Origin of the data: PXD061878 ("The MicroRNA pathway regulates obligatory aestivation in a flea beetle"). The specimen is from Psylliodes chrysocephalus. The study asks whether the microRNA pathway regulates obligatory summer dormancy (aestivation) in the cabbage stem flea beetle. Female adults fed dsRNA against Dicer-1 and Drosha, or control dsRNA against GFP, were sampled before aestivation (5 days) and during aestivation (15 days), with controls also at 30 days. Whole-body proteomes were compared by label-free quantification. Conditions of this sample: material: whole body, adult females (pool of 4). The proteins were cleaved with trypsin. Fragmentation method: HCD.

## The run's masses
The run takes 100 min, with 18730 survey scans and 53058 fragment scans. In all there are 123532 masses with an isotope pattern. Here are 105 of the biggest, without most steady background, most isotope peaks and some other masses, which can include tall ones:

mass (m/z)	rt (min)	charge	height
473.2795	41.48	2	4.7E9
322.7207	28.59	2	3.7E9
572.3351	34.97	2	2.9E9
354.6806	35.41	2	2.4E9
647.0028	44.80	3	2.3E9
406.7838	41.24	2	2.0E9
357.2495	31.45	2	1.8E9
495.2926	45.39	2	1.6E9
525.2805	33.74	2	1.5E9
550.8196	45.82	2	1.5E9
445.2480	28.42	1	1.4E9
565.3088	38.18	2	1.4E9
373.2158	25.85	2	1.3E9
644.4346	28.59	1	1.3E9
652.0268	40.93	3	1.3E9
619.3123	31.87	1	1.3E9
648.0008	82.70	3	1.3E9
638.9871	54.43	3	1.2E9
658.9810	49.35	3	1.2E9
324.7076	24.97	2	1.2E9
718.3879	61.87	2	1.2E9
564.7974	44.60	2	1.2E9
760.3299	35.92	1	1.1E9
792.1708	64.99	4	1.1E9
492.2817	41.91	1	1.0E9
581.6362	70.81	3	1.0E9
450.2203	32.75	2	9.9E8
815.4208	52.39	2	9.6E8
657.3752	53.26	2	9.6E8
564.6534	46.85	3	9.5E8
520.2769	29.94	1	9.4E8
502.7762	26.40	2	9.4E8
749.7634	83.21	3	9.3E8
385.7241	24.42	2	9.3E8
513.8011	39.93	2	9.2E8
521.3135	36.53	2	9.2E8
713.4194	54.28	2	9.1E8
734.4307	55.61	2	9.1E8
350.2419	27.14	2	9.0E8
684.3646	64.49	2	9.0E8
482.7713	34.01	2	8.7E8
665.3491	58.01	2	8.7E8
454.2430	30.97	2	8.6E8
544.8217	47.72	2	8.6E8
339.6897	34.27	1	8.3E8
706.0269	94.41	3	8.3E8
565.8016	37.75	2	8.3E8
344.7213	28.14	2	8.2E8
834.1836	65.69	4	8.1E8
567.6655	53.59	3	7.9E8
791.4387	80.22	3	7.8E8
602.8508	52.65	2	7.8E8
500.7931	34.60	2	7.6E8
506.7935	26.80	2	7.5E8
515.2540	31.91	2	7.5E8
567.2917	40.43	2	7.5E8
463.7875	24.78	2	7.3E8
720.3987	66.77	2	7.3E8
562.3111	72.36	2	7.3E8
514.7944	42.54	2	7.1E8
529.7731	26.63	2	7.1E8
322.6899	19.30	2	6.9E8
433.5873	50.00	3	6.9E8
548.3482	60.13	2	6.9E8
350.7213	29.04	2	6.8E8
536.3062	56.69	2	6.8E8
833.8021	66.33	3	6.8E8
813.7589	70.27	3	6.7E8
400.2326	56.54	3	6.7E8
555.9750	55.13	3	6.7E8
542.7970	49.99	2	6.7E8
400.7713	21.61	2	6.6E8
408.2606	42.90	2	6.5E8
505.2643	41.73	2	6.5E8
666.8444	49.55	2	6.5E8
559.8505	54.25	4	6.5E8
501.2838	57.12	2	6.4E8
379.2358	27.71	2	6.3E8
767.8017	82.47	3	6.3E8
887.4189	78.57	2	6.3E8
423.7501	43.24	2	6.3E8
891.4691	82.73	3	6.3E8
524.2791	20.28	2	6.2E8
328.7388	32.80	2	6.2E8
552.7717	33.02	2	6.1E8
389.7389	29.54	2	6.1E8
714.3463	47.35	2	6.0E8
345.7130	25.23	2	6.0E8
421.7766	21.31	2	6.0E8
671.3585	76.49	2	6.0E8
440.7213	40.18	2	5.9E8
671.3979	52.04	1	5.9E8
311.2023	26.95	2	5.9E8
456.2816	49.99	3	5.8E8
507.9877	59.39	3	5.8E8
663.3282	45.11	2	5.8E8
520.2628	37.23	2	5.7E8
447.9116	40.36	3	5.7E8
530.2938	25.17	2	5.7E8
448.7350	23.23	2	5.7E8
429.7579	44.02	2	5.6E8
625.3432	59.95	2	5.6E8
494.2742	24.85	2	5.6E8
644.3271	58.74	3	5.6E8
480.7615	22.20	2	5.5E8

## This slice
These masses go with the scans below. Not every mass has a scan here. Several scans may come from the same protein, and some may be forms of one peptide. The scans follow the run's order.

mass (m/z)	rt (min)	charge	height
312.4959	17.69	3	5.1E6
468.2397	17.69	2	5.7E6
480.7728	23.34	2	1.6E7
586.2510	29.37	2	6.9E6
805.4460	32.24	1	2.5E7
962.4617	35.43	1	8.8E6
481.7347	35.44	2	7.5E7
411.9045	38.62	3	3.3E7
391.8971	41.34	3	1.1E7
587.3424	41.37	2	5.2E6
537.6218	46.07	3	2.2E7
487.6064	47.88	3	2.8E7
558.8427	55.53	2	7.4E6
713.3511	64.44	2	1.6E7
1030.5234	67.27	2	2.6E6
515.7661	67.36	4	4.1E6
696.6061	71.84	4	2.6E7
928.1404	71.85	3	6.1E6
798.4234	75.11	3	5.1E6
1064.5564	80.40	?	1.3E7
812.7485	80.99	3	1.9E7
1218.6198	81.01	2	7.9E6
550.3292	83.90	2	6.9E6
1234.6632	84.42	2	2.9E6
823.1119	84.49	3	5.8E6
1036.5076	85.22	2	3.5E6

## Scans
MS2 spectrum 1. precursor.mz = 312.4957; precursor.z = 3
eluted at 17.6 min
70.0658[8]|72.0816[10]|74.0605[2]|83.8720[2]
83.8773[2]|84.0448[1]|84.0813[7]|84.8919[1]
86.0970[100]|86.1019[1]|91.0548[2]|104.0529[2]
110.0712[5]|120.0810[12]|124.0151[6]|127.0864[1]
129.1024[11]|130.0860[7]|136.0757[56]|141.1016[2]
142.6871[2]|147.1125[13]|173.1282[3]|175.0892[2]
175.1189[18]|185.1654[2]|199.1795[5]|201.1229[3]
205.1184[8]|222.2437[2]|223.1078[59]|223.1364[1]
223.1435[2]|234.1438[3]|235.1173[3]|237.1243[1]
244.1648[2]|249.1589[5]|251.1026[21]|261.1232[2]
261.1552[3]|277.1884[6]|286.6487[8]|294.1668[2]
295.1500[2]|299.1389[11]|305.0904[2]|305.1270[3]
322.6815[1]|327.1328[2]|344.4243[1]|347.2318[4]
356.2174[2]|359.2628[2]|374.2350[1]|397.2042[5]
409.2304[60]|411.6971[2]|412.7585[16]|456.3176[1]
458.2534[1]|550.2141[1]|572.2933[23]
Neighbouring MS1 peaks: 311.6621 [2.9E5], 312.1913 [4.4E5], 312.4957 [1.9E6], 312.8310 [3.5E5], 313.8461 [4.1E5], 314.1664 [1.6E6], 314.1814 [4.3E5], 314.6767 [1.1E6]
Ion assignments: y1 = 175.1189, y3 = 409.2304, y3(2+) = 205.1184, y4 = 572.2933, y4(2+) = 286.6487, y6(2+) = 411.6971, b2 = 201.1229, y2-H2O = 294.1668, y2-NH3 = 295.1500, a2 = 173.1282, SY-CO internal = 223.1078, PH internal = 235.1173, SY internal = 251.1026, YP internal = 261.1232, YY-CO internal = 299.1389, YY internal = 327.1328, imm. P = 70.0658, imm. L/I = 86.0970, imm. H = 110.0712, imm. Y = 136.0757
Leading candidate: LSYYPHR
Confidence: 0.95
Other contenders: none
Source protein: Glycine N-methyltransferase (PSYICH_LOCUS432, A0A9P0CHV2)

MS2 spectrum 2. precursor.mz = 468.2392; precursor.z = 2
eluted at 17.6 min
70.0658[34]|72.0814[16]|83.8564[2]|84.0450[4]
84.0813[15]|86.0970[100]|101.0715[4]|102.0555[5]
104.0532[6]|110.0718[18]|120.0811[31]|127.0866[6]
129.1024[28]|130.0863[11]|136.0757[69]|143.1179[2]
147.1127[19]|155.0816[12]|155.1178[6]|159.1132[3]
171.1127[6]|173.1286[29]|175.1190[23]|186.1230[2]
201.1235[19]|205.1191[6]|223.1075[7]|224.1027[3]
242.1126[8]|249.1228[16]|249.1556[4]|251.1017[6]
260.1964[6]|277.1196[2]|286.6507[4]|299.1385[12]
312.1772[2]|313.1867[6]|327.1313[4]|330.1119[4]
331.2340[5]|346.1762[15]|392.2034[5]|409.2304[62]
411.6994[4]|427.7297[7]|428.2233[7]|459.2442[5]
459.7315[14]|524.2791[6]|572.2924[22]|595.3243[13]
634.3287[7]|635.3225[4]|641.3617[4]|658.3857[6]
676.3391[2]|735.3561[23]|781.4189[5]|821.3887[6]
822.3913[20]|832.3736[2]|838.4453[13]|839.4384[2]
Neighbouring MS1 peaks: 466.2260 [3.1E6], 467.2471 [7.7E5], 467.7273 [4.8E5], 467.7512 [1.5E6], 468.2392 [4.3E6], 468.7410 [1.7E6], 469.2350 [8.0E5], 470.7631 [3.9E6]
Same neutral mass as scan 1, at another charge and at about the same time. Recurring here: scan 1's b2, y1, y3, y4, y4(2+) and y6(2+).
Ion assignments: y1 = 175.1190, y2 = 312.1772, y3 = 409.2304, y4 = 572.2924, y4(2+) = 286.6507, y5 = 735.3561, y6 = 822.3913, y6(2+) = 411.6994, b2 = 201.1235, y3-NH3 = 392.2034, b3-H2O = 346.1762, a2 = 173.1286, precursor-NH3(2+) = 459.7315, SY-CO internal = 223.1075, SY internal = 251.1017, YY-CO internal = 299.1385, YY internal = 327.1313, imm. P = 70.0658, imm. L/I = 86.0970, imm. H = 110.0718, imm. Y = 136.0757
Leading candidate: LSYYPHR
Confidence: 0.99
Other contenders: none
Source protein: Glycine N-methyltransferase (PSYICH_LOCUS432, A0A9P0CHV2)

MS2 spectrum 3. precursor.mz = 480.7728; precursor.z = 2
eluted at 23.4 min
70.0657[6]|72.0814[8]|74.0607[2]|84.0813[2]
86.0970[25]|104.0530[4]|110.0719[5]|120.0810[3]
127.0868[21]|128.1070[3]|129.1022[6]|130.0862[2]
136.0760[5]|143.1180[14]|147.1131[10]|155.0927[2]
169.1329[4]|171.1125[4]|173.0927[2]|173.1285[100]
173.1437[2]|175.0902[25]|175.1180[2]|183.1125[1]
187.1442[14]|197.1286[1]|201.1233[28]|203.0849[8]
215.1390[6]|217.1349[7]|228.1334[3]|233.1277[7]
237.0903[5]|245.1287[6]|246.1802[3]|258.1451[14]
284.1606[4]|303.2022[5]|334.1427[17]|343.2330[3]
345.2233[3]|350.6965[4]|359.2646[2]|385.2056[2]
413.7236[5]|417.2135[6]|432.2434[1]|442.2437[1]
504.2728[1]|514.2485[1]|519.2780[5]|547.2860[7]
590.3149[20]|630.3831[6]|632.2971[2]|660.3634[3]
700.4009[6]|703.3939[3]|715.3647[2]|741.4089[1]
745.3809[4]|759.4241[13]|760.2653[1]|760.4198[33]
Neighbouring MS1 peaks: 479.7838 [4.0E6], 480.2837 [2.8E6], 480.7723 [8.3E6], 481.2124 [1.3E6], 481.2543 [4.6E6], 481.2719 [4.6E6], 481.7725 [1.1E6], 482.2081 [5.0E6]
Ion assignments: y1 = 147.1131, y2 = 246.1802, y3 = 303.2022, y4 = 432.2434, y5 = 519.2780, y6 = 590.3149, y7 = 703.3939, y8 = 760.4198, b2 = 201.1233, b3 = 258.1451, b8 = 715.3647, y1-H2O = 129.1022, y1-NH3 = 130.0862, b2-H2O = 183.1125, a2 = 173.1285, LG-CO internal = 143.1180, LG internal = 171.1125, imm. V = 72.0814, imm. K-NH3 = 84.0813, imm. L/I = 86.0970
Leading candidate: SLGIASEGVK
Confidence: 0.99
Other contenders: none
Source protein: Glycine N-methyltransferase (PSYICH_LOCUS432, A0A9P0CHV2)

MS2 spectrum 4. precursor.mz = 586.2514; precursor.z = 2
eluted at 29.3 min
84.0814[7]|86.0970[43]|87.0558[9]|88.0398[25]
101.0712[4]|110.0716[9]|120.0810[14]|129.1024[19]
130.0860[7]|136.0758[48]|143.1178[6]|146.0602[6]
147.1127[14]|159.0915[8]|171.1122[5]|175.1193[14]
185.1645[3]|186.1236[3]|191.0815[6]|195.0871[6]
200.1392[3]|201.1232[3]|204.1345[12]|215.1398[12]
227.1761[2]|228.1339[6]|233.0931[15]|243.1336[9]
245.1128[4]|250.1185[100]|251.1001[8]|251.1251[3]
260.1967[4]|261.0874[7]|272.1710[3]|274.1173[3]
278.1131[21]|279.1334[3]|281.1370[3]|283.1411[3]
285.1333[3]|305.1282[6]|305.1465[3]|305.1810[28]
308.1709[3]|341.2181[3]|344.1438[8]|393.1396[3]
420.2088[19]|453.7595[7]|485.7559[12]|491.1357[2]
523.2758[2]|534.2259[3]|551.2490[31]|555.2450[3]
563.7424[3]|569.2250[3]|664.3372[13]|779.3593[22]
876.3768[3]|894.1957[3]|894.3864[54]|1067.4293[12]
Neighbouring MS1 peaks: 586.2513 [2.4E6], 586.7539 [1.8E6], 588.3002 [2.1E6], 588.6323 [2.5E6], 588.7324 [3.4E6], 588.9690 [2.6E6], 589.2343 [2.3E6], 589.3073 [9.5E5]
Ion assignments: y1 = 147.1127, y2 = 204.1345, y3 = 305.1810, y4 = 420.2088, y5 = 551.2490, y6 = 664.3372, y7 = 779.3593, y8 = 894.3864, b2 = 278.1131, b3 = 393.1396, y1-H2O = 129.1024, y1-NH3 = 130.0860, y2-H2O = 186.1236, y5-NH3 = 534.2259, y8-H2O = 876.3768, b2-NH3 = 261.0874, b4-NH3 = 491.1357, a1 = 87.0558, a2 = 250.1185, DDI internal = 344.1438, imm. K-NH3 = 84.0814, imm. L/I = 86.0970, imm. D = 88.0398, imm. Y = 136.0758
Leading candidate: NYDDIMDTGK
Confidence: 0.99
Other contenders: none
Source protein: Glycine N-methyltransferase (PSYICH_LOCUS432, A0A9P0CHV2)

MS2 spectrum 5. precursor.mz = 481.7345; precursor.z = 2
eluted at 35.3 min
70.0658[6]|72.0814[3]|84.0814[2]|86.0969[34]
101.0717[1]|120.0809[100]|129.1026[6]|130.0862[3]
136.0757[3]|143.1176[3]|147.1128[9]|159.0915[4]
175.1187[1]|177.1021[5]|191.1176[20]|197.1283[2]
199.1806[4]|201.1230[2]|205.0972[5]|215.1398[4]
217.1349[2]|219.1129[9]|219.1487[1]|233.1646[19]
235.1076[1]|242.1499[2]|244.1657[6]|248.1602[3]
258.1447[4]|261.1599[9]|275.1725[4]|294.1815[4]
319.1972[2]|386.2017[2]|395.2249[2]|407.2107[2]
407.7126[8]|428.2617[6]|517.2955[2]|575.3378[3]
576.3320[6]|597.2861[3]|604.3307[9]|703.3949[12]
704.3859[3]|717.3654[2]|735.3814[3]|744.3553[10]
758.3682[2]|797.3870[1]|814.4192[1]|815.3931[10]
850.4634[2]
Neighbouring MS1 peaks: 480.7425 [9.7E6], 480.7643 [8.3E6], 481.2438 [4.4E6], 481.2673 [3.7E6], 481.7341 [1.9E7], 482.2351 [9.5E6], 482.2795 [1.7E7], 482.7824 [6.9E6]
Ion assignments: y1 = 147.1128, y2 = 248.1602, y3 = 319.1972, y5 = 597.2861, y6 = 744.3553, y7 = 815.3931, b2 = 219.1129, y1-H2O = 129.1026, y1-NH3 = 130.0862, y7-H2O = 797.3870, a2 = 191.1176, YA internal = 235.1076, imm. K-NH3 = 84.0814, imm. F = 120.0809, imm. Y = 136.0757
Leading candidate: FAFDYATK
Confidence: 0.85
Other contenders: FGSFETFK, 0.10
Source protein: Isopropylmalate dehydrogenase-like domain-containing protein (PSYICH_LOCUS6603, A0A9P0CSI2)

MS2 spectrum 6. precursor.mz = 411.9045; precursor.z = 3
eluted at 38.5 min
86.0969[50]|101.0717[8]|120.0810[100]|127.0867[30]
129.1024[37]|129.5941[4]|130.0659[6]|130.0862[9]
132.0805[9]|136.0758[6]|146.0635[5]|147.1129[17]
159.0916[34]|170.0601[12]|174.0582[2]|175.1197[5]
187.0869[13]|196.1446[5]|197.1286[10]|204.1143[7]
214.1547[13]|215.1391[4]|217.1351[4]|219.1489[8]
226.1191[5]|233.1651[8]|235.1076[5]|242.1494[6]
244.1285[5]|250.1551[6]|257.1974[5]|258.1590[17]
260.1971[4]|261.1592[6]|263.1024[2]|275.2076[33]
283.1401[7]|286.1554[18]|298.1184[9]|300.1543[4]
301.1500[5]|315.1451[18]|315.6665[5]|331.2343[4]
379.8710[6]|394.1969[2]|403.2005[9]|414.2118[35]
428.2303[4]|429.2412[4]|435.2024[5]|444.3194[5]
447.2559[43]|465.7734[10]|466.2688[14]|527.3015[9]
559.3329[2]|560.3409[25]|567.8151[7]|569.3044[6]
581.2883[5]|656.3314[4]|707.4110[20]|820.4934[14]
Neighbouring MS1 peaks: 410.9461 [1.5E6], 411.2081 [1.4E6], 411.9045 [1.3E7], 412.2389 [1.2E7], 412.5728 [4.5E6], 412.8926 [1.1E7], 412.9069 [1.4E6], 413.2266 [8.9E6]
Ion assignments: y1 = 147.1129, y2 = 275.2076, y4 = 447.2559, y5 = 560.3409, y6 = 707.4110, y7 = 820.4934, y9(2+) = 567.8151, b2 = 286.1554, b3 = 414.2118, b4 = 527.3015, y1-H2O = 129.1024, y1-NH3 = 130.0862, y2-H2O = 257.1974, y2-NH3(2+) = 129.5941, y4-H2O = 429.2412, y8-H2O(2+) = 465.7734, y8-NH3(2+) = 466.2688, a2 = 258.1590, QI-CO internal = 214.1547, IF-CO internal = 233.1651, QI internal = 242.1494, DK internal = 244.1285, IF internal = 261.1592, GDK internal = 301.1500, WQ internal = 315.1451, WQI internal = 428.2303, imm. L/I = 86.0969, imm. Q = 101.0717, imm. F = 120.0810, imm. W = 159.0916
Leading candidate: VWQIFIGDKK
Confidence: 0.99
Other contenders: none
Source protein: Glycine N-methyltransferase (PSYICH_LOCUS432, A0A9P0CHV2)

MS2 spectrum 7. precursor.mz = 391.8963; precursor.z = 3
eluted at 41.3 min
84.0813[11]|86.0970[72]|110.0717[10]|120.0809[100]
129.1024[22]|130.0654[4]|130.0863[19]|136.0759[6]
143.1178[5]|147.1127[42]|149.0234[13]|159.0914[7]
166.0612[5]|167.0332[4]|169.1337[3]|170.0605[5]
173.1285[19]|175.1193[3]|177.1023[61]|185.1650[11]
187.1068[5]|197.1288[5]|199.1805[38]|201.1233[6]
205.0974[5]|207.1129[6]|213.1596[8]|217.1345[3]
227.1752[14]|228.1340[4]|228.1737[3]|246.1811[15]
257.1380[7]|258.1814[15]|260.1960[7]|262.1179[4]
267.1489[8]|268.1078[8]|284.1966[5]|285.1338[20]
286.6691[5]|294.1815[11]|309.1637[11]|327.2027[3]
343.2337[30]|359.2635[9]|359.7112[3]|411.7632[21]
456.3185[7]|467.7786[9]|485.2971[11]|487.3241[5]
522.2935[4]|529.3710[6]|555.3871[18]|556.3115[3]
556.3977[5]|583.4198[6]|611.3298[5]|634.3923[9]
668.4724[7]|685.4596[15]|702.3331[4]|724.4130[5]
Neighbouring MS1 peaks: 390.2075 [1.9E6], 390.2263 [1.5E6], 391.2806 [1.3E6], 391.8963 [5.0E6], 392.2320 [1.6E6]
Ion assignments: y1 = 147.1127, y2 = 246.1811, y3 = 359.2635, y5 = 529.3710, y7 = 685.4596, y7(2+) = 343.2337, y8(2+) = 411.7632, y9(2+) = 485.2971, b2 = 205.0974, b7 = 702.3331, y1-H2O = 129.1024, y1-NH3 = 130.0863, a2 = 177.1023, IV-CO internal = 185.1650, II-CO internal = 199.1805, IV internal = 213.1596, II internal = 227.1752, FH-CO internal = 257.1380, GII internal = 284.1966, FH internal = 285.1338, GVGI internal = 327.2027, imm. K-NH3 = 84.0813, imm. L/I = 86.0970, imm. H = 110.0717, imm. F = 120.0809
Leading candidate: GFFHGVGIIVK
Confidence: 0.99
Other contenders: none
Source protein: Citrate transport protein (PSYICH_LOCUS4756, A0A9P0CRV4)

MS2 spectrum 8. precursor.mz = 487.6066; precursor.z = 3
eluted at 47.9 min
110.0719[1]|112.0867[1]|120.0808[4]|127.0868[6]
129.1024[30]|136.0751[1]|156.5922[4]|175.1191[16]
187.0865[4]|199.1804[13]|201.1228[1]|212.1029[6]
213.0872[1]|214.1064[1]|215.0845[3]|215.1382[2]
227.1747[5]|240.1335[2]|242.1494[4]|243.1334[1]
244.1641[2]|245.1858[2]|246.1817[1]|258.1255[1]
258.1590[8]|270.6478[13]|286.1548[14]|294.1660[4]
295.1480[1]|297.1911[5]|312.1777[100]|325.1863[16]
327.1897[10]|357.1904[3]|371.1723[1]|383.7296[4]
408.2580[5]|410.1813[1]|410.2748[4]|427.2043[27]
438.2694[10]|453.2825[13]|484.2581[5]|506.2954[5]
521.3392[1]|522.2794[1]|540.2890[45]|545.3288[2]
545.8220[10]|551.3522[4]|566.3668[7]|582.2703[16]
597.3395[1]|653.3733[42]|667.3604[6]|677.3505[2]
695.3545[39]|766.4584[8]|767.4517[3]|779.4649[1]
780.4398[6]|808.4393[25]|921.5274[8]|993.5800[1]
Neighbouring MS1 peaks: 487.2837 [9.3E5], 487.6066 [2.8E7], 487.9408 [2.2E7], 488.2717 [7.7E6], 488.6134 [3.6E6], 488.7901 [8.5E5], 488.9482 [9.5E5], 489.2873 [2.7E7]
Ion assignments: y1 = 175.1191, y2 = 312.1777, y2(2+) = 156.5922, y3 = 427.2043, y3(2+) = 214.1064, y4 = 540.2890, y4(2+) = 270.6478, y5 = 653.3733, y5(2+) = 327.1897, y6 = 766.4584, y6(2+) = 383.7296, y9 = 993.5800, y10(2+) = 545.8220, b3 = 371.1723, b6 = 582.2703, b7 = 695.3545, b8 = 808.4393, b9 = 921.5274, y2-H2O = 294.1660, y2-NH3 = 295.1480, y3-NH3 = 410.1813, y4-H2O = 522.2794, b7-H2O = 677.3505, a2 = 215.0845, a7 = 667.3604, a8 = 780.4398, LL-CO internal = 199.1804, PGG internal = 212.1029, LL internal = 227.1747, PGGL internal = 325.1863, PGGLL internal = 438.2694, PGGLLL internal = 551.3522, imm. H = 110.0719, imm. R-NH3 = 112.0867
Leading candidate: C[Pyro-carbamidomethyl]VKPGGLLLIDHR
Confidence: 0.70
Other contenders: something unlisted, 0.30
Source protein: Glycine N-methyltransferase (PSYICH_LOCUS432, A0A9P0CHV2), if the peptide is right

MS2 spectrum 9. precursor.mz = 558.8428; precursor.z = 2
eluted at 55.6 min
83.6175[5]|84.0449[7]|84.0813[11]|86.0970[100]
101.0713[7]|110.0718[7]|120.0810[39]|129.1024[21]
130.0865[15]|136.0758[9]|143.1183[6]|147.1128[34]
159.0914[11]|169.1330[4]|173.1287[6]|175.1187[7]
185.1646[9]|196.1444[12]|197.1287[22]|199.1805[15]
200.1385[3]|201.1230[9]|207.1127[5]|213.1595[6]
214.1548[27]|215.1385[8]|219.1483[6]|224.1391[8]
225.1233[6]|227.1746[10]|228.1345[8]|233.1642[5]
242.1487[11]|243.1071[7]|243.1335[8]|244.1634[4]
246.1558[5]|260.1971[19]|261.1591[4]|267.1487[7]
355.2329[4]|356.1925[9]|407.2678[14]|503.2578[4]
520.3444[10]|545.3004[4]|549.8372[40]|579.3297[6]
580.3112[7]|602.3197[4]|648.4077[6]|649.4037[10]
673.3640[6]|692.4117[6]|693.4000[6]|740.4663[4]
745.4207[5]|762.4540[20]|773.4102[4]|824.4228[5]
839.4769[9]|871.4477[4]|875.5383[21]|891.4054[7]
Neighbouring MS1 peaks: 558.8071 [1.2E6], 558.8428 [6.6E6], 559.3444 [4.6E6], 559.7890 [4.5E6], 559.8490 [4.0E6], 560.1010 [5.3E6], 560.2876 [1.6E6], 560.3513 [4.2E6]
Ion assignments: y1 = 147.1128, y2 = 260.1971, y3 = 407.2678, y4 = 520.3444, y5 = 648.4077, y6 = 762.4540, y7 = 875.5383, b2 = 242.1487, b3 = 355.2329, y1-H2O = 129.1024, y1-NH3 = 130.0865, y6-NH3 = 745.4207, b2-H2O = 224.1391, b2-NH3 = 225.1233, b5-H2O = 579.3297, b5-NH3 = 580.3112, b6-H2O = 692.4117, b6-NH3 = 693.4000, b7-H2O = 839.4769, a1 = 101.0713, a2 = 214.1548, precursor-H2O(2+) = 549.8372, LL-CO internal = 199.1805, LN-CO internal = 200.1385, LL internal = 227.1746, LN internal = 228.1345, LF-CO internal = 233.1642, NQ internal = 243.1071, LF internal = 261.1591, LNQ internal = 356.1925, NQLF internal = 503.2578, imm. Q-NH3 = 84.0449, imm. K-NH3 = 84.0813, imm. L/I = 86.0970, imm. F = 120.0810
Leading candidate: QLLNQLFLK
Confidence: 0.99
Other contenders: none
Source protein: Protein BCCIP homolog (PSYICH_LOCUS1488, A0A9P0CMD9)

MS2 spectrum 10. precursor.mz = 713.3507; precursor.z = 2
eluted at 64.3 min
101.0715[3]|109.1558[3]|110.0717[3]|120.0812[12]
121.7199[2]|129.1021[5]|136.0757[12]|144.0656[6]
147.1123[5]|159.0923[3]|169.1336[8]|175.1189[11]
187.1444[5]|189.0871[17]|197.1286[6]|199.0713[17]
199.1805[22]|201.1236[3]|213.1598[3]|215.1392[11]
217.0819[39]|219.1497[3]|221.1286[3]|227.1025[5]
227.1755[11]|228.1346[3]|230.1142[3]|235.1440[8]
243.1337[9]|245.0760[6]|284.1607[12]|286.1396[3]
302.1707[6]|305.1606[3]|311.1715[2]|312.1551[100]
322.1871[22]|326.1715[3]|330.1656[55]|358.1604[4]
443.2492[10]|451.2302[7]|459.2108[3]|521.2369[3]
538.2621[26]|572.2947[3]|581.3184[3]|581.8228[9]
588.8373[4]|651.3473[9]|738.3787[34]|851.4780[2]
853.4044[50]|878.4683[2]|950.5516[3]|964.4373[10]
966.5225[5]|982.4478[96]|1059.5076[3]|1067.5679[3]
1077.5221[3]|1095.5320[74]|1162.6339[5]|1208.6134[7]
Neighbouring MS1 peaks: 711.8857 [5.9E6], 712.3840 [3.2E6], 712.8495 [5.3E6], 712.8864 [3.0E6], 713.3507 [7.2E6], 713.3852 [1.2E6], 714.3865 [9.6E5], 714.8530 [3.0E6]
Ion assignments: y1 = 175.1189, y2 = 322.1871, y3 = 451.2302, y4 = 538.2621, y5 = 651.3473, y6 = 738.3787, y7 = 853.4044, y8 = 982.4478, y9 = 1095.5320, y10 = 1208.6134, b2 = 217.0819, b3 = 330.1656, b4 = 443.2492, b5 = 572.2947, y2-NH3 = 305.1606, y4-NH3 = 521.2369, y8-H2O = 964.4373, y9-H2O = 1077.5221, b2-H2O = 199.0713, b3-H2O = 312.1551, a2 = 189.0871, a3 = 302.1707, TI-CO internal = 187.1444, TI-H2O internal = 197.1286, II-CO internal = 199.1805, SI internal = 201.1236, TI internal = 215.1392, II internal = 227.1755, IE internal = 243.1337, ED internal = 245.0760, IED internal = 358.1604, imm. F = 120.0812
Leading candidate: DTIIEDSISEFR picked at isotope +1
Confidence: 0.99
Other contenders: none
Source protein: Glycine N-methyltransferase (PSYICH_LOCUS432, A0A9P0CHV2)

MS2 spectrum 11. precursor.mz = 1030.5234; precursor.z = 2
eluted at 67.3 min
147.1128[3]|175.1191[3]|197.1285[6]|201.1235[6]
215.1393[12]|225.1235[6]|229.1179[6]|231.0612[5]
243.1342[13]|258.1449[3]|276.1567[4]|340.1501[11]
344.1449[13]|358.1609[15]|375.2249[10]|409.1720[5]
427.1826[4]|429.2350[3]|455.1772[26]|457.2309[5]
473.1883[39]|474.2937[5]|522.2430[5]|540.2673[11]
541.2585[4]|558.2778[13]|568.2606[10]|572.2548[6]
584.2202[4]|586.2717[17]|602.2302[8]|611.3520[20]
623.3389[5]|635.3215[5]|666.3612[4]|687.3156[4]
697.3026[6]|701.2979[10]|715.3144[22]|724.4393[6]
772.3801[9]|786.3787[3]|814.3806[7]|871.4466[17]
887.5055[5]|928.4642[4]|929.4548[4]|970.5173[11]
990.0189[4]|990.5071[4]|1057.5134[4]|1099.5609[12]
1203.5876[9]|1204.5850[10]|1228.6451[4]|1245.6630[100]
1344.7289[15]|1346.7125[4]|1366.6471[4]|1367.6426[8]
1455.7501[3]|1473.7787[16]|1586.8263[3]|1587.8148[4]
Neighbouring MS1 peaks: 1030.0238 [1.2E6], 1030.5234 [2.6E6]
Ion assignments: y1 = 147.1128, y2 = 276.1567, y3 = 375.2249, y4 = 474.2937, y5 = 611.3520, y6 = 724.4393, y7 = 887.5055, y10 = 1245.6630, y10(2+) = 623.3389, y11 = 1344.7289, y12 = 1473.7787, b2 = 243.1342, b3 = 358.1609, b4 = 473.1883, b5 = 586.2717, b6 = 715.3144, b7 = 814.3806, y2-H2O = 258.1449, y10-NH3 = 1228.6451, y12-H2O = 1455.7501, b2-H2O = 225.1235, b3-H2O = 340.1501, b4-H2O = 455.1772, b5-H2O = 568.2606, b6-H2O = 697.3026, a2 = 215.1393, a5 = 558.2778, a6 = 687.3156, VP internal = 197.1285, LD-CO internal = 201.1235, LD internal = 229.1179, DD internal = 231.0612, LDD internal = 344.1449, LDDI internal = 457.2309, PNFYI internal = 635.3215, PNFYIH internal = 772.3801
Leading candidate: ELDDIEVPNFYIHVVEK picked at isotope +1
Confidence: 0.99
Other contenders: none
Source protein: Glycine N-methyltransferase (PSYICH_LOCUS432, A0A9P0CHV2)

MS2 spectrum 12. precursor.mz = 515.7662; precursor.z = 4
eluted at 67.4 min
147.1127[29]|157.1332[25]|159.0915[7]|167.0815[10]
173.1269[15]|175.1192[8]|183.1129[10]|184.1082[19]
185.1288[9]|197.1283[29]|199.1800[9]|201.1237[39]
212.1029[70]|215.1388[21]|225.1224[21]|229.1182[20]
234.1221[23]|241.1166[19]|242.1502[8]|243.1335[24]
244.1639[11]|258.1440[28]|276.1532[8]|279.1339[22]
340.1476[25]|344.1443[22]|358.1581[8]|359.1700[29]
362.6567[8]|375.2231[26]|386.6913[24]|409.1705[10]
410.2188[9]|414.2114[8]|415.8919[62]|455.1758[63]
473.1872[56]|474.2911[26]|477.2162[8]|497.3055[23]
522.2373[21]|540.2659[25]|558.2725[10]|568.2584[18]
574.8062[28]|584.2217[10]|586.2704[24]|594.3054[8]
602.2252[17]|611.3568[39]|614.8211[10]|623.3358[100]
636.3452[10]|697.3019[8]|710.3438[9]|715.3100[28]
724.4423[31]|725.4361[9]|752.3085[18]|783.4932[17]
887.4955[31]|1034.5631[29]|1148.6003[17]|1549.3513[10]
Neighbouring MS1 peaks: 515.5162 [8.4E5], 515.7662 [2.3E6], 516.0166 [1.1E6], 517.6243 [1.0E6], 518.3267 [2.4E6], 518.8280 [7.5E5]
Ion assignments: y1 = 147.1127, y2 = 276.1532, y3 = 375.2231, y4 = 474.2911, y5 = 611.3568, y6 = 724.4423, y6(3+) = 242.1502, y7 = 887.4955, y8 = 1034.5631, y9 = 1148.6003, y9(2+) = 574.8062, y10(2+) = 623.3358, y10(3+) = 415.8919, b2 = 243.1335, b3 = 358.1581, b4 = 473.1872, b5 = 586.2704, b6 = 715.3100, y2-H2O = 258.1440, y10-NH3(2+) = 614.8211, b2-H2O = 225.1224, b3-H2O = 340.1476, b4-H2O = 455.1758, b5-H2O = 568.2584, b6-H2O = 697.3019, a2 = 215.1388, a5 = 558.2725, PN-CO internal = 184.1082, VP internal = 197.1283, LD-CO internal = 201.1237, PN internal = 212.1029, LD internal = 229.1182, LDD internal = 344.1443, PNF internal = 359.1700, YIH internal = 414.2114, PNFY internal = 522.2373
Leading candidate: ELDDIEVPNFYIHVVEK picked at isotope +1
Confidence: 0.99
Other contenders: none
Source protein: Glycine N-methyltransferase (PSYICH_LOCUS432, A0A9P0CHV2)

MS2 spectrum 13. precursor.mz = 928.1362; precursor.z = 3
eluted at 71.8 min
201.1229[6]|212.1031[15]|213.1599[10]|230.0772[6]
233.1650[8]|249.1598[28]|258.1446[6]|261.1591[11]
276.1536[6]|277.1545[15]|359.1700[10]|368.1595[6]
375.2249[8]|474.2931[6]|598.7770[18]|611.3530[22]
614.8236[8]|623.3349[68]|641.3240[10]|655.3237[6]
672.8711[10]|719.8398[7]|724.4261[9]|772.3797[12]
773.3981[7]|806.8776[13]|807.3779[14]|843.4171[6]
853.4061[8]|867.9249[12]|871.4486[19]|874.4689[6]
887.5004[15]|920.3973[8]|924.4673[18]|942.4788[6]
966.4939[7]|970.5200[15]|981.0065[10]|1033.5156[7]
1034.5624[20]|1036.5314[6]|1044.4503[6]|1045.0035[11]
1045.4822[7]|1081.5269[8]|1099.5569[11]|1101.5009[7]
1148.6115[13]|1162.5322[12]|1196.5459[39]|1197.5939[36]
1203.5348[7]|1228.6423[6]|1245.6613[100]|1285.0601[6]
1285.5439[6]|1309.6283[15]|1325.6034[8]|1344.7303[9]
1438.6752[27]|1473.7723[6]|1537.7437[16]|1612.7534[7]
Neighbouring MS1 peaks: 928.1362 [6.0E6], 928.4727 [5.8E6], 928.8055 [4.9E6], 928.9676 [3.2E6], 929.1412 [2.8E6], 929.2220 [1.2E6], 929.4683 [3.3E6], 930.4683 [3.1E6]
Ion assignments: y2 = 276.1536, y3 = 375.2249, y4 = 474.2931, y5 = 611.3530, y6 = 724.4261, y7 = 887.5004, y8 = 1034.5624, y9 = 1148.6115, y10 = 1245.6613, y10(2+) = 623.3349, y11 = 1344.7303, y11(2+) = 672.8711, y12 = 1473.7723, b2 = 277.1545, b7 = 853.4061, b8 = 966.4939, b9 = 1081.5269, b10 = 1196.5459, b10(2+) = 598.7770, b11 = 1309.6283, b11(2+) = 655.3237, b12 = 1438.6752, b12(2+) = 719.8398, b13 = 1537.7437, y2-H2O = 258.1446, y10-NH3 = 1228.6423, y10-NH3(2+) = 614.8236, a2 = 249.1598, PN internal = 212.1031, PNF internal = 359.1700, PNFYIH internal = 772.3797
Leading candidate: IYGDFKELDDIEVPNFYIHVVEK
Confidence: 0.99
Other contenders: none
Source protein: Glycine N-methyltransferase (PSYICH_LOCUS432, A0A9P0CHV2)

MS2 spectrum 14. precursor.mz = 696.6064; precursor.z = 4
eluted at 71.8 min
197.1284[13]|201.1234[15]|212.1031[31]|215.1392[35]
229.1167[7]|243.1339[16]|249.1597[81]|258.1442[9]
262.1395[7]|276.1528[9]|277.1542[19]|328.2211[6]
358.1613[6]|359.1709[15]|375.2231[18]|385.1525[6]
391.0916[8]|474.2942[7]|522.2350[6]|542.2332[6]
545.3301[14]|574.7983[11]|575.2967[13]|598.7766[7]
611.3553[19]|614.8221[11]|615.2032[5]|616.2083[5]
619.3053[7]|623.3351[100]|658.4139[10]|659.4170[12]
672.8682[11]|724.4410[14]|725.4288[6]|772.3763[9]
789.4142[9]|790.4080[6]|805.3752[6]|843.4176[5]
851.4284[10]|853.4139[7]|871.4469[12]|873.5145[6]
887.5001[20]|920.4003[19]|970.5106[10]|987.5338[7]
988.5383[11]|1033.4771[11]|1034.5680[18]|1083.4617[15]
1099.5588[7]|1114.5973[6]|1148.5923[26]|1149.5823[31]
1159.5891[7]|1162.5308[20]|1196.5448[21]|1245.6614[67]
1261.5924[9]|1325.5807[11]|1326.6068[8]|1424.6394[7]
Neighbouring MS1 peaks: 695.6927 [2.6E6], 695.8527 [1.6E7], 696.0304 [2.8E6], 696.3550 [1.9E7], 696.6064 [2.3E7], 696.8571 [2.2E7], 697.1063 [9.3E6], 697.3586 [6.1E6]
Ion assignments: y2 = 276.1528, y3 = 375.2231, y4 = 474.2942, y5 = 611.3553, y6 = 724.4410, y7 = 887.5001, y8 = 1034.5680, y9 = 1148.5923, y10 = 1245.6614, y10(2+) = 623.3351, y11(2+) = 672.8682, b2 = 277.1542, b7 = 853.4139, b10 = 1196.5448, b10(2+) = 598.7766, y2-H2O = 258.1442, y10-NH3(2+) = 614.8221, a2 = 249.1597, VP internal = 197.1284, LD-CO internal = 201.1234, PN internal = 212.1031, EL-CO internal = 215.1392, LD internal = 229.1167, EL internal = 243.1339, ELD internal = 358.1613, PNF internal = 359.1709, PNFY internal = 522.2350, PNFYIH internal = 772.3763
Leading candidate: IYGDFKELDDIEVPNFYIHVVEK picked at isotope +1
Confidence: 0.99
Other contenders: none
Source protein: Glycine N-methyltransferase (PSYICH_LOCUS432, A0A9P0CHV2)

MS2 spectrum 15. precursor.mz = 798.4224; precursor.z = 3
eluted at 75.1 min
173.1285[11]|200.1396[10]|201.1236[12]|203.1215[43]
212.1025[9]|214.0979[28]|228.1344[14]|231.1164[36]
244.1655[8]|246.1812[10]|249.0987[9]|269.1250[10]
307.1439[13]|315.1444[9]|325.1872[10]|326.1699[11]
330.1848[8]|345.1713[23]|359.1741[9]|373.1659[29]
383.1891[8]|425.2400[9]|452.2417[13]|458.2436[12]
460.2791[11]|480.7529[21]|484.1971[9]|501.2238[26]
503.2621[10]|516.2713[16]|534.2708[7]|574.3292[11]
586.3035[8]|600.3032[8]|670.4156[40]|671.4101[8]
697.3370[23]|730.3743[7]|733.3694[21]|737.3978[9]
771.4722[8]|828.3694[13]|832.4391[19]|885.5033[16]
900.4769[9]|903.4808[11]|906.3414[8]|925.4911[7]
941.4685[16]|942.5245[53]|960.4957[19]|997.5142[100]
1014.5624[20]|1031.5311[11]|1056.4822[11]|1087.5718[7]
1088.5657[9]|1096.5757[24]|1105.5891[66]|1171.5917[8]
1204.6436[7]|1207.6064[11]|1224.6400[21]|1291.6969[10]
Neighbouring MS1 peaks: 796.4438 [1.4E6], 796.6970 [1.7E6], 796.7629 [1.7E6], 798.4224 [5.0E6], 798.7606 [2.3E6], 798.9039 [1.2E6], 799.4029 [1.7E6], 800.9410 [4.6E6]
Ion assignments: y2 = 246.1812, y3(2+) = 173.1285, y4 = 460.2791, y6 = 670.4156, y8 = 885.5033, y9 = 942.5245, y10 = 1105.5891, y12 = 1291.6969, b2 = 231.1164, b3 = 330.1848, b5 = 458.2436, b8 = 733.3694, b9 = 832.4391, b10 = 903.4808, b11 = 960.4957, b12 = 1031.5311, y9-NH3 = 925.4911, y10-H2O = 1087.5718, y10-NH3 = 1088.5657, b14-H2O = 1171.5917, a2 = 203.1215, VGA internal = 228.1344, PID internal = 326.1699, PIDV internal = 425.2400
Leading candidate: MVVGAFGAVAGAASVYGNTPIDVVK
Confidence: 0.99
Other contenders: none
Source protein: Citrate transport protein (PSYICH_LOCUS4756, A0A9P0CRV4)

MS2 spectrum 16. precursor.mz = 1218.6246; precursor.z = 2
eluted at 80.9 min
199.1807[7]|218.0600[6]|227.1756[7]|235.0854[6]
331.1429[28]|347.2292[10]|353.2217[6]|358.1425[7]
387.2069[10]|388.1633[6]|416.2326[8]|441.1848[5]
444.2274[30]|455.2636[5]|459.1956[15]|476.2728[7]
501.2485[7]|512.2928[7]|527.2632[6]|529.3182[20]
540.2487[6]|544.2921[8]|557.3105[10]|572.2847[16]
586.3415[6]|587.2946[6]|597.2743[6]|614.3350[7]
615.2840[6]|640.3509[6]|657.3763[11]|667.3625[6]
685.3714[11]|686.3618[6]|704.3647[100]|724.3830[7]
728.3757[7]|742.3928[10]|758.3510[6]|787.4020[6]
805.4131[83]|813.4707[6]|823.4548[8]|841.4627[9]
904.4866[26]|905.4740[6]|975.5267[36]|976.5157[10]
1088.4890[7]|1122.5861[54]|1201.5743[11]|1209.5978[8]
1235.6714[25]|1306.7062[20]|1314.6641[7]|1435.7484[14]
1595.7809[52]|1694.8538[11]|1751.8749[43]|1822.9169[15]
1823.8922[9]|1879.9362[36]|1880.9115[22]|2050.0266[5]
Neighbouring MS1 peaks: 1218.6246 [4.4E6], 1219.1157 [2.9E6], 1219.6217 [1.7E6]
Ion assignments: y3 = 347.2292, y4 = 476.2728, y6 = 704.3647, y7 = 805.4131, y8 = 904.4866, y9 = 975.5267, y10 = 1122.5861, y11 = 1235.6714, y12 = 1306.7062, y13 = 1435.7484, y14 = 1595.7809, y15 = 1694.8538, y16 = 1751.8749, y17 = 1822.9169, y18 = 1879.9362, y20 = 2050.0266, b2 = 227.1756, b3 = 387.2069, b4 = 444.2274, b5 = 557.3105, b6 = 614.3350, b7 = 685.3714, b8 = 742.3928, b9 = 841.4627, b12 = 1201.5743, b13 = 1314.6641, y6-H2O = 686.3618, y7-H2O = 787.4020, b7-H2O = 667.3625, b8-H2O = 724.3830, b9-H2O = 823.4548, a2 = 199.1807, a4 = 416.2326, a5 = 529.3182, a6 = 586.3415, a7 = 657.3763, a9 = 813.4707, C[Carbamidomethyl]G internal = 218.0600, LC[Carbamidomethyl]G internal = 331.1429, PME internal = 358.1425, C[Carbamidomethyl]GLG internal = 388.1633
Leading candidate: LLC[Carbamidomethyl]GLGAGVC[Carbamidomethyl]EAIFAVTPMETVK
Confidence: 0.99
Other contenders: none
Source protein: Citrate transport protein (PSYICH_LOCUS4756, A0A9P0CRV4)

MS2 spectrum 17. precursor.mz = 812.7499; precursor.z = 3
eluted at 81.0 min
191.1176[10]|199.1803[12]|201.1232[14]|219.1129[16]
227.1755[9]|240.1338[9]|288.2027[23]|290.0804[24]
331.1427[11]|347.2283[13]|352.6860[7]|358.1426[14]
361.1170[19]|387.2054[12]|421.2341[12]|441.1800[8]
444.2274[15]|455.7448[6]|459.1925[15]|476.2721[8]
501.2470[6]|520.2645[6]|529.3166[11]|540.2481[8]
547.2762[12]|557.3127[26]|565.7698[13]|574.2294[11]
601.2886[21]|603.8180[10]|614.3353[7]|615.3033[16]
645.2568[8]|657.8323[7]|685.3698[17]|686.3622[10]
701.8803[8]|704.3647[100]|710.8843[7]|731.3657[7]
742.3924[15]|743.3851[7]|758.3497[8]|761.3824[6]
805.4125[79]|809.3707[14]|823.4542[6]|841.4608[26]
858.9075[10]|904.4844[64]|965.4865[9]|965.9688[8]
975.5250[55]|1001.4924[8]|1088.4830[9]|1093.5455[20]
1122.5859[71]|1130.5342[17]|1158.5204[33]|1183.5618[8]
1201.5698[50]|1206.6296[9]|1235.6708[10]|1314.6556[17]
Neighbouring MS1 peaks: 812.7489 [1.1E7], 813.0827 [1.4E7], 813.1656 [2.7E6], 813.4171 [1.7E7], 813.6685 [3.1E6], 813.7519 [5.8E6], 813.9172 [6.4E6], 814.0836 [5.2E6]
The same neutral mass as scan 16, at another charge and at about the same time. Recurring here: scan 16's y3, y4, y6, y7, y8, y9, y10 and y11.
Ion assignments: y3 = 347.2283, y4 = 476.2721, y6 = 704.3647, y6(2+) = 352.6860, y7 = 805.4125, y8 = 904.4844, y9 = 975.5250, y10 = 1122.5859, y11 = 1235.6708, b2 = 227.1755, b3 = 387.2054, b4 = 444.2274, b5 = 557.3127, b6 = 614.3353, b7 = 685.3698, b8 = 742.3924, b9 = 841.4608, b10 = 1001.4924, b11 = 1130.5342, b12 = 1201.5698, b13 = 1314.6556, b9-H2O = 823.4542, b12-H2O = 1183.5618, a2 = 199.1803, a5 = 529.3166, FA-CO internal = 191.1176, VT internal = 201.1232, FA internal = 219.1129, C[Carbamidomethyl]E internal = 290.0804, LC[Carbamidomethyl]G internal = 331.1427, PME internal = 358.1426, C[Carbamidomethyl]EA internal = 361.1170, TPME internal = 459.1925
Leading candidate: LLC[Carbamidomethyl]GLGAGVC[Carbamidomethyl]EAIFAVTPMETVK
Confidence: 0.99
Other contenders: none
Source protein: Citrate transport protein (PSYICH_LOCUS4756, A0A9P0CRV4)
Another precursor seems to contribute: DIMQNHLLQILTLVAMEKPASC[Carbamidomethyl]QPDDIR/4 at m/z 813.17, with y2 = 288.2027, b8 = 965.4865, b9 = 1093.5455, y10 = 1158.5204, b10 = 1206.6296

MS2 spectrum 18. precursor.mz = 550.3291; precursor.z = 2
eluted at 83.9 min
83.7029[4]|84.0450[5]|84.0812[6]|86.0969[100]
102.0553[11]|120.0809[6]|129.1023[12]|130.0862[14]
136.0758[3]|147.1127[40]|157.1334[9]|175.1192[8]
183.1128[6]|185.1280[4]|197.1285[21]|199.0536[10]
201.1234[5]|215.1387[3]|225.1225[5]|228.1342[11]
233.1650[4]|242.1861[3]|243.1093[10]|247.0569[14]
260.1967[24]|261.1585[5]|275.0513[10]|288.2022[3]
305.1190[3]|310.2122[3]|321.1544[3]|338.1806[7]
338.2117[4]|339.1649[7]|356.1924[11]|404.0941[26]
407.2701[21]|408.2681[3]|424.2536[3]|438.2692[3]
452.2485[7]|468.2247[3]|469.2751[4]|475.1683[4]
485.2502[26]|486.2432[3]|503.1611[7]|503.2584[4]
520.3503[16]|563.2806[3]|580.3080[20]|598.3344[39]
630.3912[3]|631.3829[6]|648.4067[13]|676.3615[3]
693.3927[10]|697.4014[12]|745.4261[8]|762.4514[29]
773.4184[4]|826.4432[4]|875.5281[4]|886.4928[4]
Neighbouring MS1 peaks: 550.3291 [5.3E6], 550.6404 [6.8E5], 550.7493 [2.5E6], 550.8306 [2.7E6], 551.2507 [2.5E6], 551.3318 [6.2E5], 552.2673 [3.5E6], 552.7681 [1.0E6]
Relative to scan 9, this peptide measures about 17.03 Da lighter. The peaks in common include scan 9's y1, y2, y3, y4, y5, y6 and y7. Shifted by that mass: scan 9's b2 to 225.1225, b3 to 338.2117.
Ion assignments: y1 = 147.1127, y2 = 260.1967, y3 = 407.2701, y4 = 520.3503, y5 = 648.4067, y6 = 762.4514, y7 = 875.5281, y7(2+) = 438.2692, b2 = 225.1225, b3 = 338.2117, b4 = 452.2485, b5 = 580.3080, b6 = 693.3927, y1-H2O = 129.1023, y1-NH3 = 130.0862, y2-H2O = 242.1861, y5-NH3 = 631.3829, y6-NH3 = 745.4261, b5-NH3 = 563.2806, b6-NH3 = 676.3615, a1 = 84.0450, a2 = 197.1285, a3 = 310.2122, a4 = 424.2536, LN internal = 228.1342, LF-CO internal = 233.1650, NQ internal = 243.1093, LF internal = 261.1585, LNQ internal = 356.1924, LLNQ internal = 469.2751, NQLF internal = 503.2584, imm. K-NH3 = 84.0812, imm. L/I = 86.0969, imm. F = 120.0809
Leading candidate: [Gln->pyro-Glu]-QLLNQLFLK
Confidence: 0.99
Other contenders: none
Source protein: Protein BCCIP homolog (PSYICH_LOCUS1488, A0A9P0CMD9)

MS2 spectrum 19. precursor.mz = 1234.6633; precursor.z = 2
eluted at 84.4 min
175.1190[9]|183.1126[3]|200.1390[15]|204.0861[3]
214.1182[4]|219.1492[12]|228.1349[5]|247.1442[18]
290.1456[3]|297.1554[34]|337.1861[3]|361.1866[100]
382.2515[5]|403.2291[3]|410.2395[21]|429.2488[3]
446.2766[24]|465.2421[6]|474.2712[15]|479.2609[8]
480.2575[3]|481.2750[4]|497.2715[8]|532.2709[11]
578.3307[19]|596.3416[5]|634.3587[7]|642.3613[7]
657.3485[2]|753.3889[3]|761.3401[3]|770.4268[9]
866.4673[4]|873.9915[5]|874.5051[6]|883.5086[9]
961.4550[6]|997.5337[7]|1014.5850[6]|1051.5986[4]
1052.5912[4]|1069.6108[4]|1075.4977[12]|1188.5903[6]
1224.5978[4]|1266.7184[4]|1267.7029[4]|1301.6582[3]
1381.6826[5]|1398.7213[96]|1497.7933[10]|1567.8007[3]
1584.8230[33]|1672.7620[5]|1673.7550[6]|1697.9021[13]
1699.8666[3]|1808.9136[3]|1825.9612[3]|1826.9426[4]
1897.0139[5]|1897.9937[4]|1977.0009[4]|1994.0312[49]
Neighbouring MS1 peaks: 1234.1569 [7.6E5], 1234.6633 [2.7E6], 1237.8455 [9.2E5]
Ion assignments: y1 = 175.1190, y2 = 290.1456, y3 = 403.2291, y4 = 532.2709, y6 = 761.3401, y8 = 961.4550, y9 = 1075.4977, y10 = 1188.5903, y11 = 1301.6582, y12 = 1398.7213, y13 = 1497.7933, y14 = 1584.8230, y15 = 1697.9021, y16 = 1825.9612, y17 = 1897.0139, y18 = 1994.0312, y18(2+) = 997.5337, b2 = 247.1442, b3 = 361.1866, b4 = 474.2712, b6 = 642.3613, b7 = 770.4268, b8 = 883.5086, b10 = 1069.6108, y12-NH3 = 1381.6826, y14-NH3 = 1567.8007, y16-NH3 = 1808.9136, y18-NH3 = 1977.0009, b7-NH3 = 753.3889, b8-NH3 = 866.4673, b10-H2O = 1051.5986, b10-NH3 = 1052.5912, a2 = 219.1492, a4 = 446.2766, NI-CO internal = 200.1390, VN internal = 214.1182, NI internal = 228.1349, PAQ internal = 297.1554, IPAQ internal = 410.2395, PAQIS internal = 497.2715, PAQISV internal = 596.3416
Leading candidate: FVNIPAQISVPLLNSLNDEIDR picked at isotope +1
Confidence: 0.99
Other contenders: none
Source protein: Protein BCCIP homolog (PSYICH_LOCUS1488, A0A9P0CMD9)

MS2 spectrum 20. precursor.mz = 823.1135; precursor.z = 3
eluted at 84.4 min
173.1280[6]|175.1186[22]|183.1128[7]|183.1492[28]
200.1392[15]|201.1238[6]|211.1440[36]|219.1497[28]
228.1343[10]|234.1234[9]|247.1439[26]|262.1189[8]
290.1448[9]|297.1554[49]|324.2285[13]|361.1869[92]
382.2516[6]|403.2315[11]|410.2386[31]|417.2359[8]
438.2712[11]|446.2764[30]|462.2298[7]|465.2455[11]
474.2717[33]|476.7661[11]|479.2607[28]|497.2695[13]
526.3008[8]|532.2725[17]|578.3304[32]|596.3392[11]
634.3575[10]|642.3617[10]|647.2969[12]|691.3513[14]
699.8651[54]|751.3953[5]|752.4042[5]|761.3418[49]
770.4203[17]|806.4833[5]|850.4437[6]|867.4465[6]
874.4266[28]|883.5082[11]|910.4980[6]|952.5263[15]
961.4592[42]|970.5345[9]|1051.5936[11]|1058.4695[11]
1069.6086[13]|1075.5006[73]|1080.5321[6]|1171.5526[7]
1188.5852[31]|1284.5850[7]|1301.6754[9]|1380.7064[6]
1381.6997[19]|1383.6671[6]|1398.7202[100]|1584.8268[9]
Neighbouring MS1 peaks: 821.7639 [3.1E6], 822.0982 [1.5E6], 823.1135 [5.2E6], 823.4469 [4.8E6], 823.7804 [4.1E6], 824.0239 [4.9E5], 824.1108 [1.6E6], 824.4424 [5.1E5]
Ion assignments: y1 = 175.1186, y2 = 290.1448, y3 = 403.2315, y4 = 532.2725, y5 = 647.2969, y6 = 761.3418, y7 = 874.4266, y8 = 961.4592, y9 = 1075.5006, y10 = 1188.5852, y11 = 1301.6754, y12 = 1398.7202, y12(2+) = 699.8651, y14 = 1584.8268, b2 = 247.1439, b3 = 361.1869, b4 = 474.2717, b6 = 642.3617, b7 = 770.4203, b8 = 883.5082, b9 = 970.5345, b10 = 1069.6086, y9-NH3 = 1058.4695, y10-NH3 = 1171.5526, y12-H2O = 1380.7064, y12-NH3 = 1381.6997, y12-NH3(2+) = 691.3513, b7-H2O = 752.4042, b9-H2O = 952.5263, b10-H2O = 1051.5936, a2 = 219.1497, a4 = 446.2764, IS-CO internal = 173.1280, IS-H2O internal = 183.1128, IP-CO internal = 183.1492, NI-CO internal = 200.1392, IS internal = 201.1238, IP internal = 211.1440, NI internal = 228.1343, PAQ internal = 297.1554, PLL internal = 324.2285, IPAQ internal = 410.2386, PLLN internal = 438.2712, PAQIS internal = 497.2695, PAQISV internal = 596.3392
Leading candidate: FVNIPAQISVPLLNSLNDEIDR
Confidence: 0.99
Other contenders: none
Source protein: Protein BCCIP homolog (PSYICH_LOCUS1488, A0A9P0CMD9)

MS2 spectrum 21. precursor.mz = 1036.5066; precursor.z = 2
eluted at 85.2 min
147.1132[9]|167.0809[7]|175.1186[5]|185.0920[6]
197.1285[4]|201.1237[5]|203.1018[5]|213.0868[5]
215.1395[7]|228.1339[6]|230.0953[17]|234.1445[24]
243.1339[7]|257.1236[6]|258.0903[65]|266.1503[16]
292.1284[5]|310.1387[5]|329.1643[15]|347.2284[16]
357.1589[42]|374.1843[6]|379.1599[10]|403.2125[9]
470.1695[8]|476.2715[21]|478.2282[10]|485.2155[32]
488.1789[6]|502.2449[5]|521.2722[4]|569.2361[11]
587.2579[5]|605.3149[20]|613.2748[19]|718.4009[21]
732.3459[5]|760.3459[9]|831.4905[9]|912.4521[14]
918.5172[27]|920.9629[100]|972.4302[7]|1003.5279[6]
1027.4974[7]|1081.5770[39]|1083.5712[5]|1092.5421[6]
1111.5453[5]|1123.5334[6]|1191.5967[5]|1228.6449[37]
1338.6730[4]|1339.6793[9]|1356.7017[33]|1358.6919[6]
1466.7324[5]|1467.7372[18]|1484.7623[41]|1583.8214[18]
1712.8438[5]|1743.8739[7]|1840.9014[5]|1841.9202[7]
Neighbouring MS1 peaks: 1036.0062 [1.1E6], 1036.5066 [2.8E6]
Ion assignments: y1 = 147.1132, y2 = 234.1445, y3 = 347.2284, y4 = 476.2715, y5 = 605.3149, y6 = 718.4009, y7 = 831.4905, y8 = 918.5172, y9 = 1081.5770, y10 = 1228.6449, y11 = 1356.7017, y12 = 1484.7623, y13 = 1583.8214, y14 = 1743.8739, y15 = 1840.9014, y15(2+) = 920.9629, b4 = 488.1789, b5 = 587.2579, y11-H2O = 1338.6730, y11-NH3 = 1339.6793, y12-H2O = 1466.7324, y12-NH3 = 1467.7372, y15-NH3(2+) = 912.4521, b2-H2O = 213.0868, b3-H2O = 310.1387, b4-H2O = 470.1695, b5-H2O = 569.2361, b8-H2O = 972.4302, a2 = 203.1018, precursor-NH3(2+) = 1027.4974, SL internal = 201.1237, LE-CO internal = 215.1395, VQ internal = 228.1339, PC[Carbamidomethyl]-CO internal = 230.0953, LE internal = 243.1339, QQ internal = 257.1236, PC[Carbamidomethyl] internal = 258.0903, PC[Carbamidomethyl]V internal = 357.1589, PC[Carbamidomethyl]VQ internal = 485.2155, PC[Carbamidomethyl]VQQ internal = 613.2748, PC[Carbamidomethyl]VQQF internal = 760.3459, y15 isotope = 1841.9202
Leading candidate: ETPC[Carbamidomethyl]VQQFYSLLEELSK picked at isotope +1
Confidence: 0.99
Other contenders: none
Source protein: Protein BCCIP homolog (PSYICH_LOCUS1488, A0A9P0CMD9)

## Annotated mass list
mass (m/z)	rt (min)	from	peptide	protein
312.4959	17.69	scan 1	LSYYPHR	Glycine N-methyltransferase (A0A9P0CHV2)
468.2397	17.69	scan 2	LSYYPHR	Glycine N-methyltransferase (A0A9P0CHV2)
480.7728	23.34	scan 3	SLGIASEGVK	Glycine N-methyltransferase (A0A9P0CHV2)
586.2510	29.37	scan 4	NYDDIMDTGK	Glycine N-methyltransferase (A0A9P0CHV2)
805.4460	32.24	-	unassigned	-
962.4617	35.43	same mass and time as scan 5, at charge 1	FAFDYATK	Isopropylmalate dehydrogenase-like domain-containing protein (A0A9P0CSI2)
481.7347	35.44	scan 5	FAFDYATK	Isopropylmalate dehydrogenase-like domain-containing protein (A0A9P0CSI2)
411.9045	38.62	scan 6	VWQIFIGDKK	Glycine N-methyltransferase (A0A9P0CHV2)
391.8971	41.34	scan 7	GFFHGVGIIVK	Citrate transport protein (A0A9P0CRV4)
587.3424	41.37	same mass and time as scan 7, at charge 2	GFFHGVGIIVK	Citrate transport protein (A0A9P0CRV4)
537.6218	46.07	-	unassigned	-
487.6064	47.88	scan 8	C[Pyro-carbamidomethyl]VKPGGLLLIDHR (uncertain)	Glycine N-methyltransferase (A0A9P0CHV2), if the peptide is right
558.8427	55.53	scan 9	QLLNQLFLK	Protein BCCIP homolog (A0A9P0CMD9)
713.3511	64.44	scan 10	DTIIEDSISEFR picked at isotope +1	Glycine N-methyltransferase (A0A9P0CHV2)
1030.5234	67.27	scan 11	ELDDIEVPNFYIHVVEK picked at isotope +1	Glycine N-methyltransferase (A0A9P0CHV2)
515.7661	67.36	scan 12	ELDDIEVPNFYIHVVEK picked at isotope +1	Glycine N-methyltransferase (A0A9P0CHV2)
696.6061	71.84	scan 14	IYGDFKELDDIEVPNFYIHVVEK picked at isotope +1	Glycine N-methyltransferase (A0A9P0CHV2)
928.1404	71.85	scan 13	IYGDFKELDDIEVPNFYIHVVEK	Glycine N-methyltransferase (A0A9P0CHV2)
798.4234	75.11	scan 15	MVVGAFGAVAGAASVYGNTPIDVVK	Citrate transport protein (A0A9P0CRV4)
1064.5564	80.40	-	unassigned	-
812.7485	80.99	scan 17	LLC[Carbamidomethyl]GLGAGVC[Carbamidomethyl]EAIFAVTPMETVK	Citrate transport protein (A0A9P0CRV4)
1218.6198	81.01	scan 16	LLC[Carbamidomethyl]GLGAGVC[Carbamidomethyl]EAIFAVTPMETVK	Citrate transport protein (A0A9P0CRV4)
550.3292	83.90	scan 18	[Gln->pyro-Glu]-QLLNQLFLK	Protein BCCIP homolog (A0A9P0CMD9)
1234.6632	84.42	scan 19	FVNIPAQISVPLLNSLNDEIDR picked at isotope +1	Protein BCCIP homolog (A0A9P0CMD9)
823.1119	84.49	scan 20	FVNIPAQISVPLLNSLNDEIDR	Protein BCCIP homolog (A0A9P0CMD9)
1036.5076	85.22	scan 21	ETPC[Carbamidomethyl]VQQFYSLLEELSK picked at isotope +1	Protein BCCIP homolog (A0A9P0CMD9)

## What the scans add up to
- Scans 1, 2, 3, 4, 6, 10, 11, 12, 13 and 14: 7 peptides of Glycine N-methyltransferase (PSYICH_LOCUS432, A0A9P0CHV2). These scans cover residues 10-19, 30-39, 179-188, 235-253 and 273-295 of its 300 residues. Scan 8 may belong here too.
- Scans 7, 15, 16 and 17: 3 peptides of Citrate transport protein (PSYICH_LOCUS4756, A0A9P0CRV4). These scans cover residues 132-154, 170-180 and 228-252 of its 315 residues.
- Scans 9, 18, 19, 20 and 21: 3 peptides of Protein BCCIP homolog (PSYICH_LOCUS1488, A0A9P0CMD9). These scans cover residues 54-62, 119-135 and 164-185 of its 281 residues.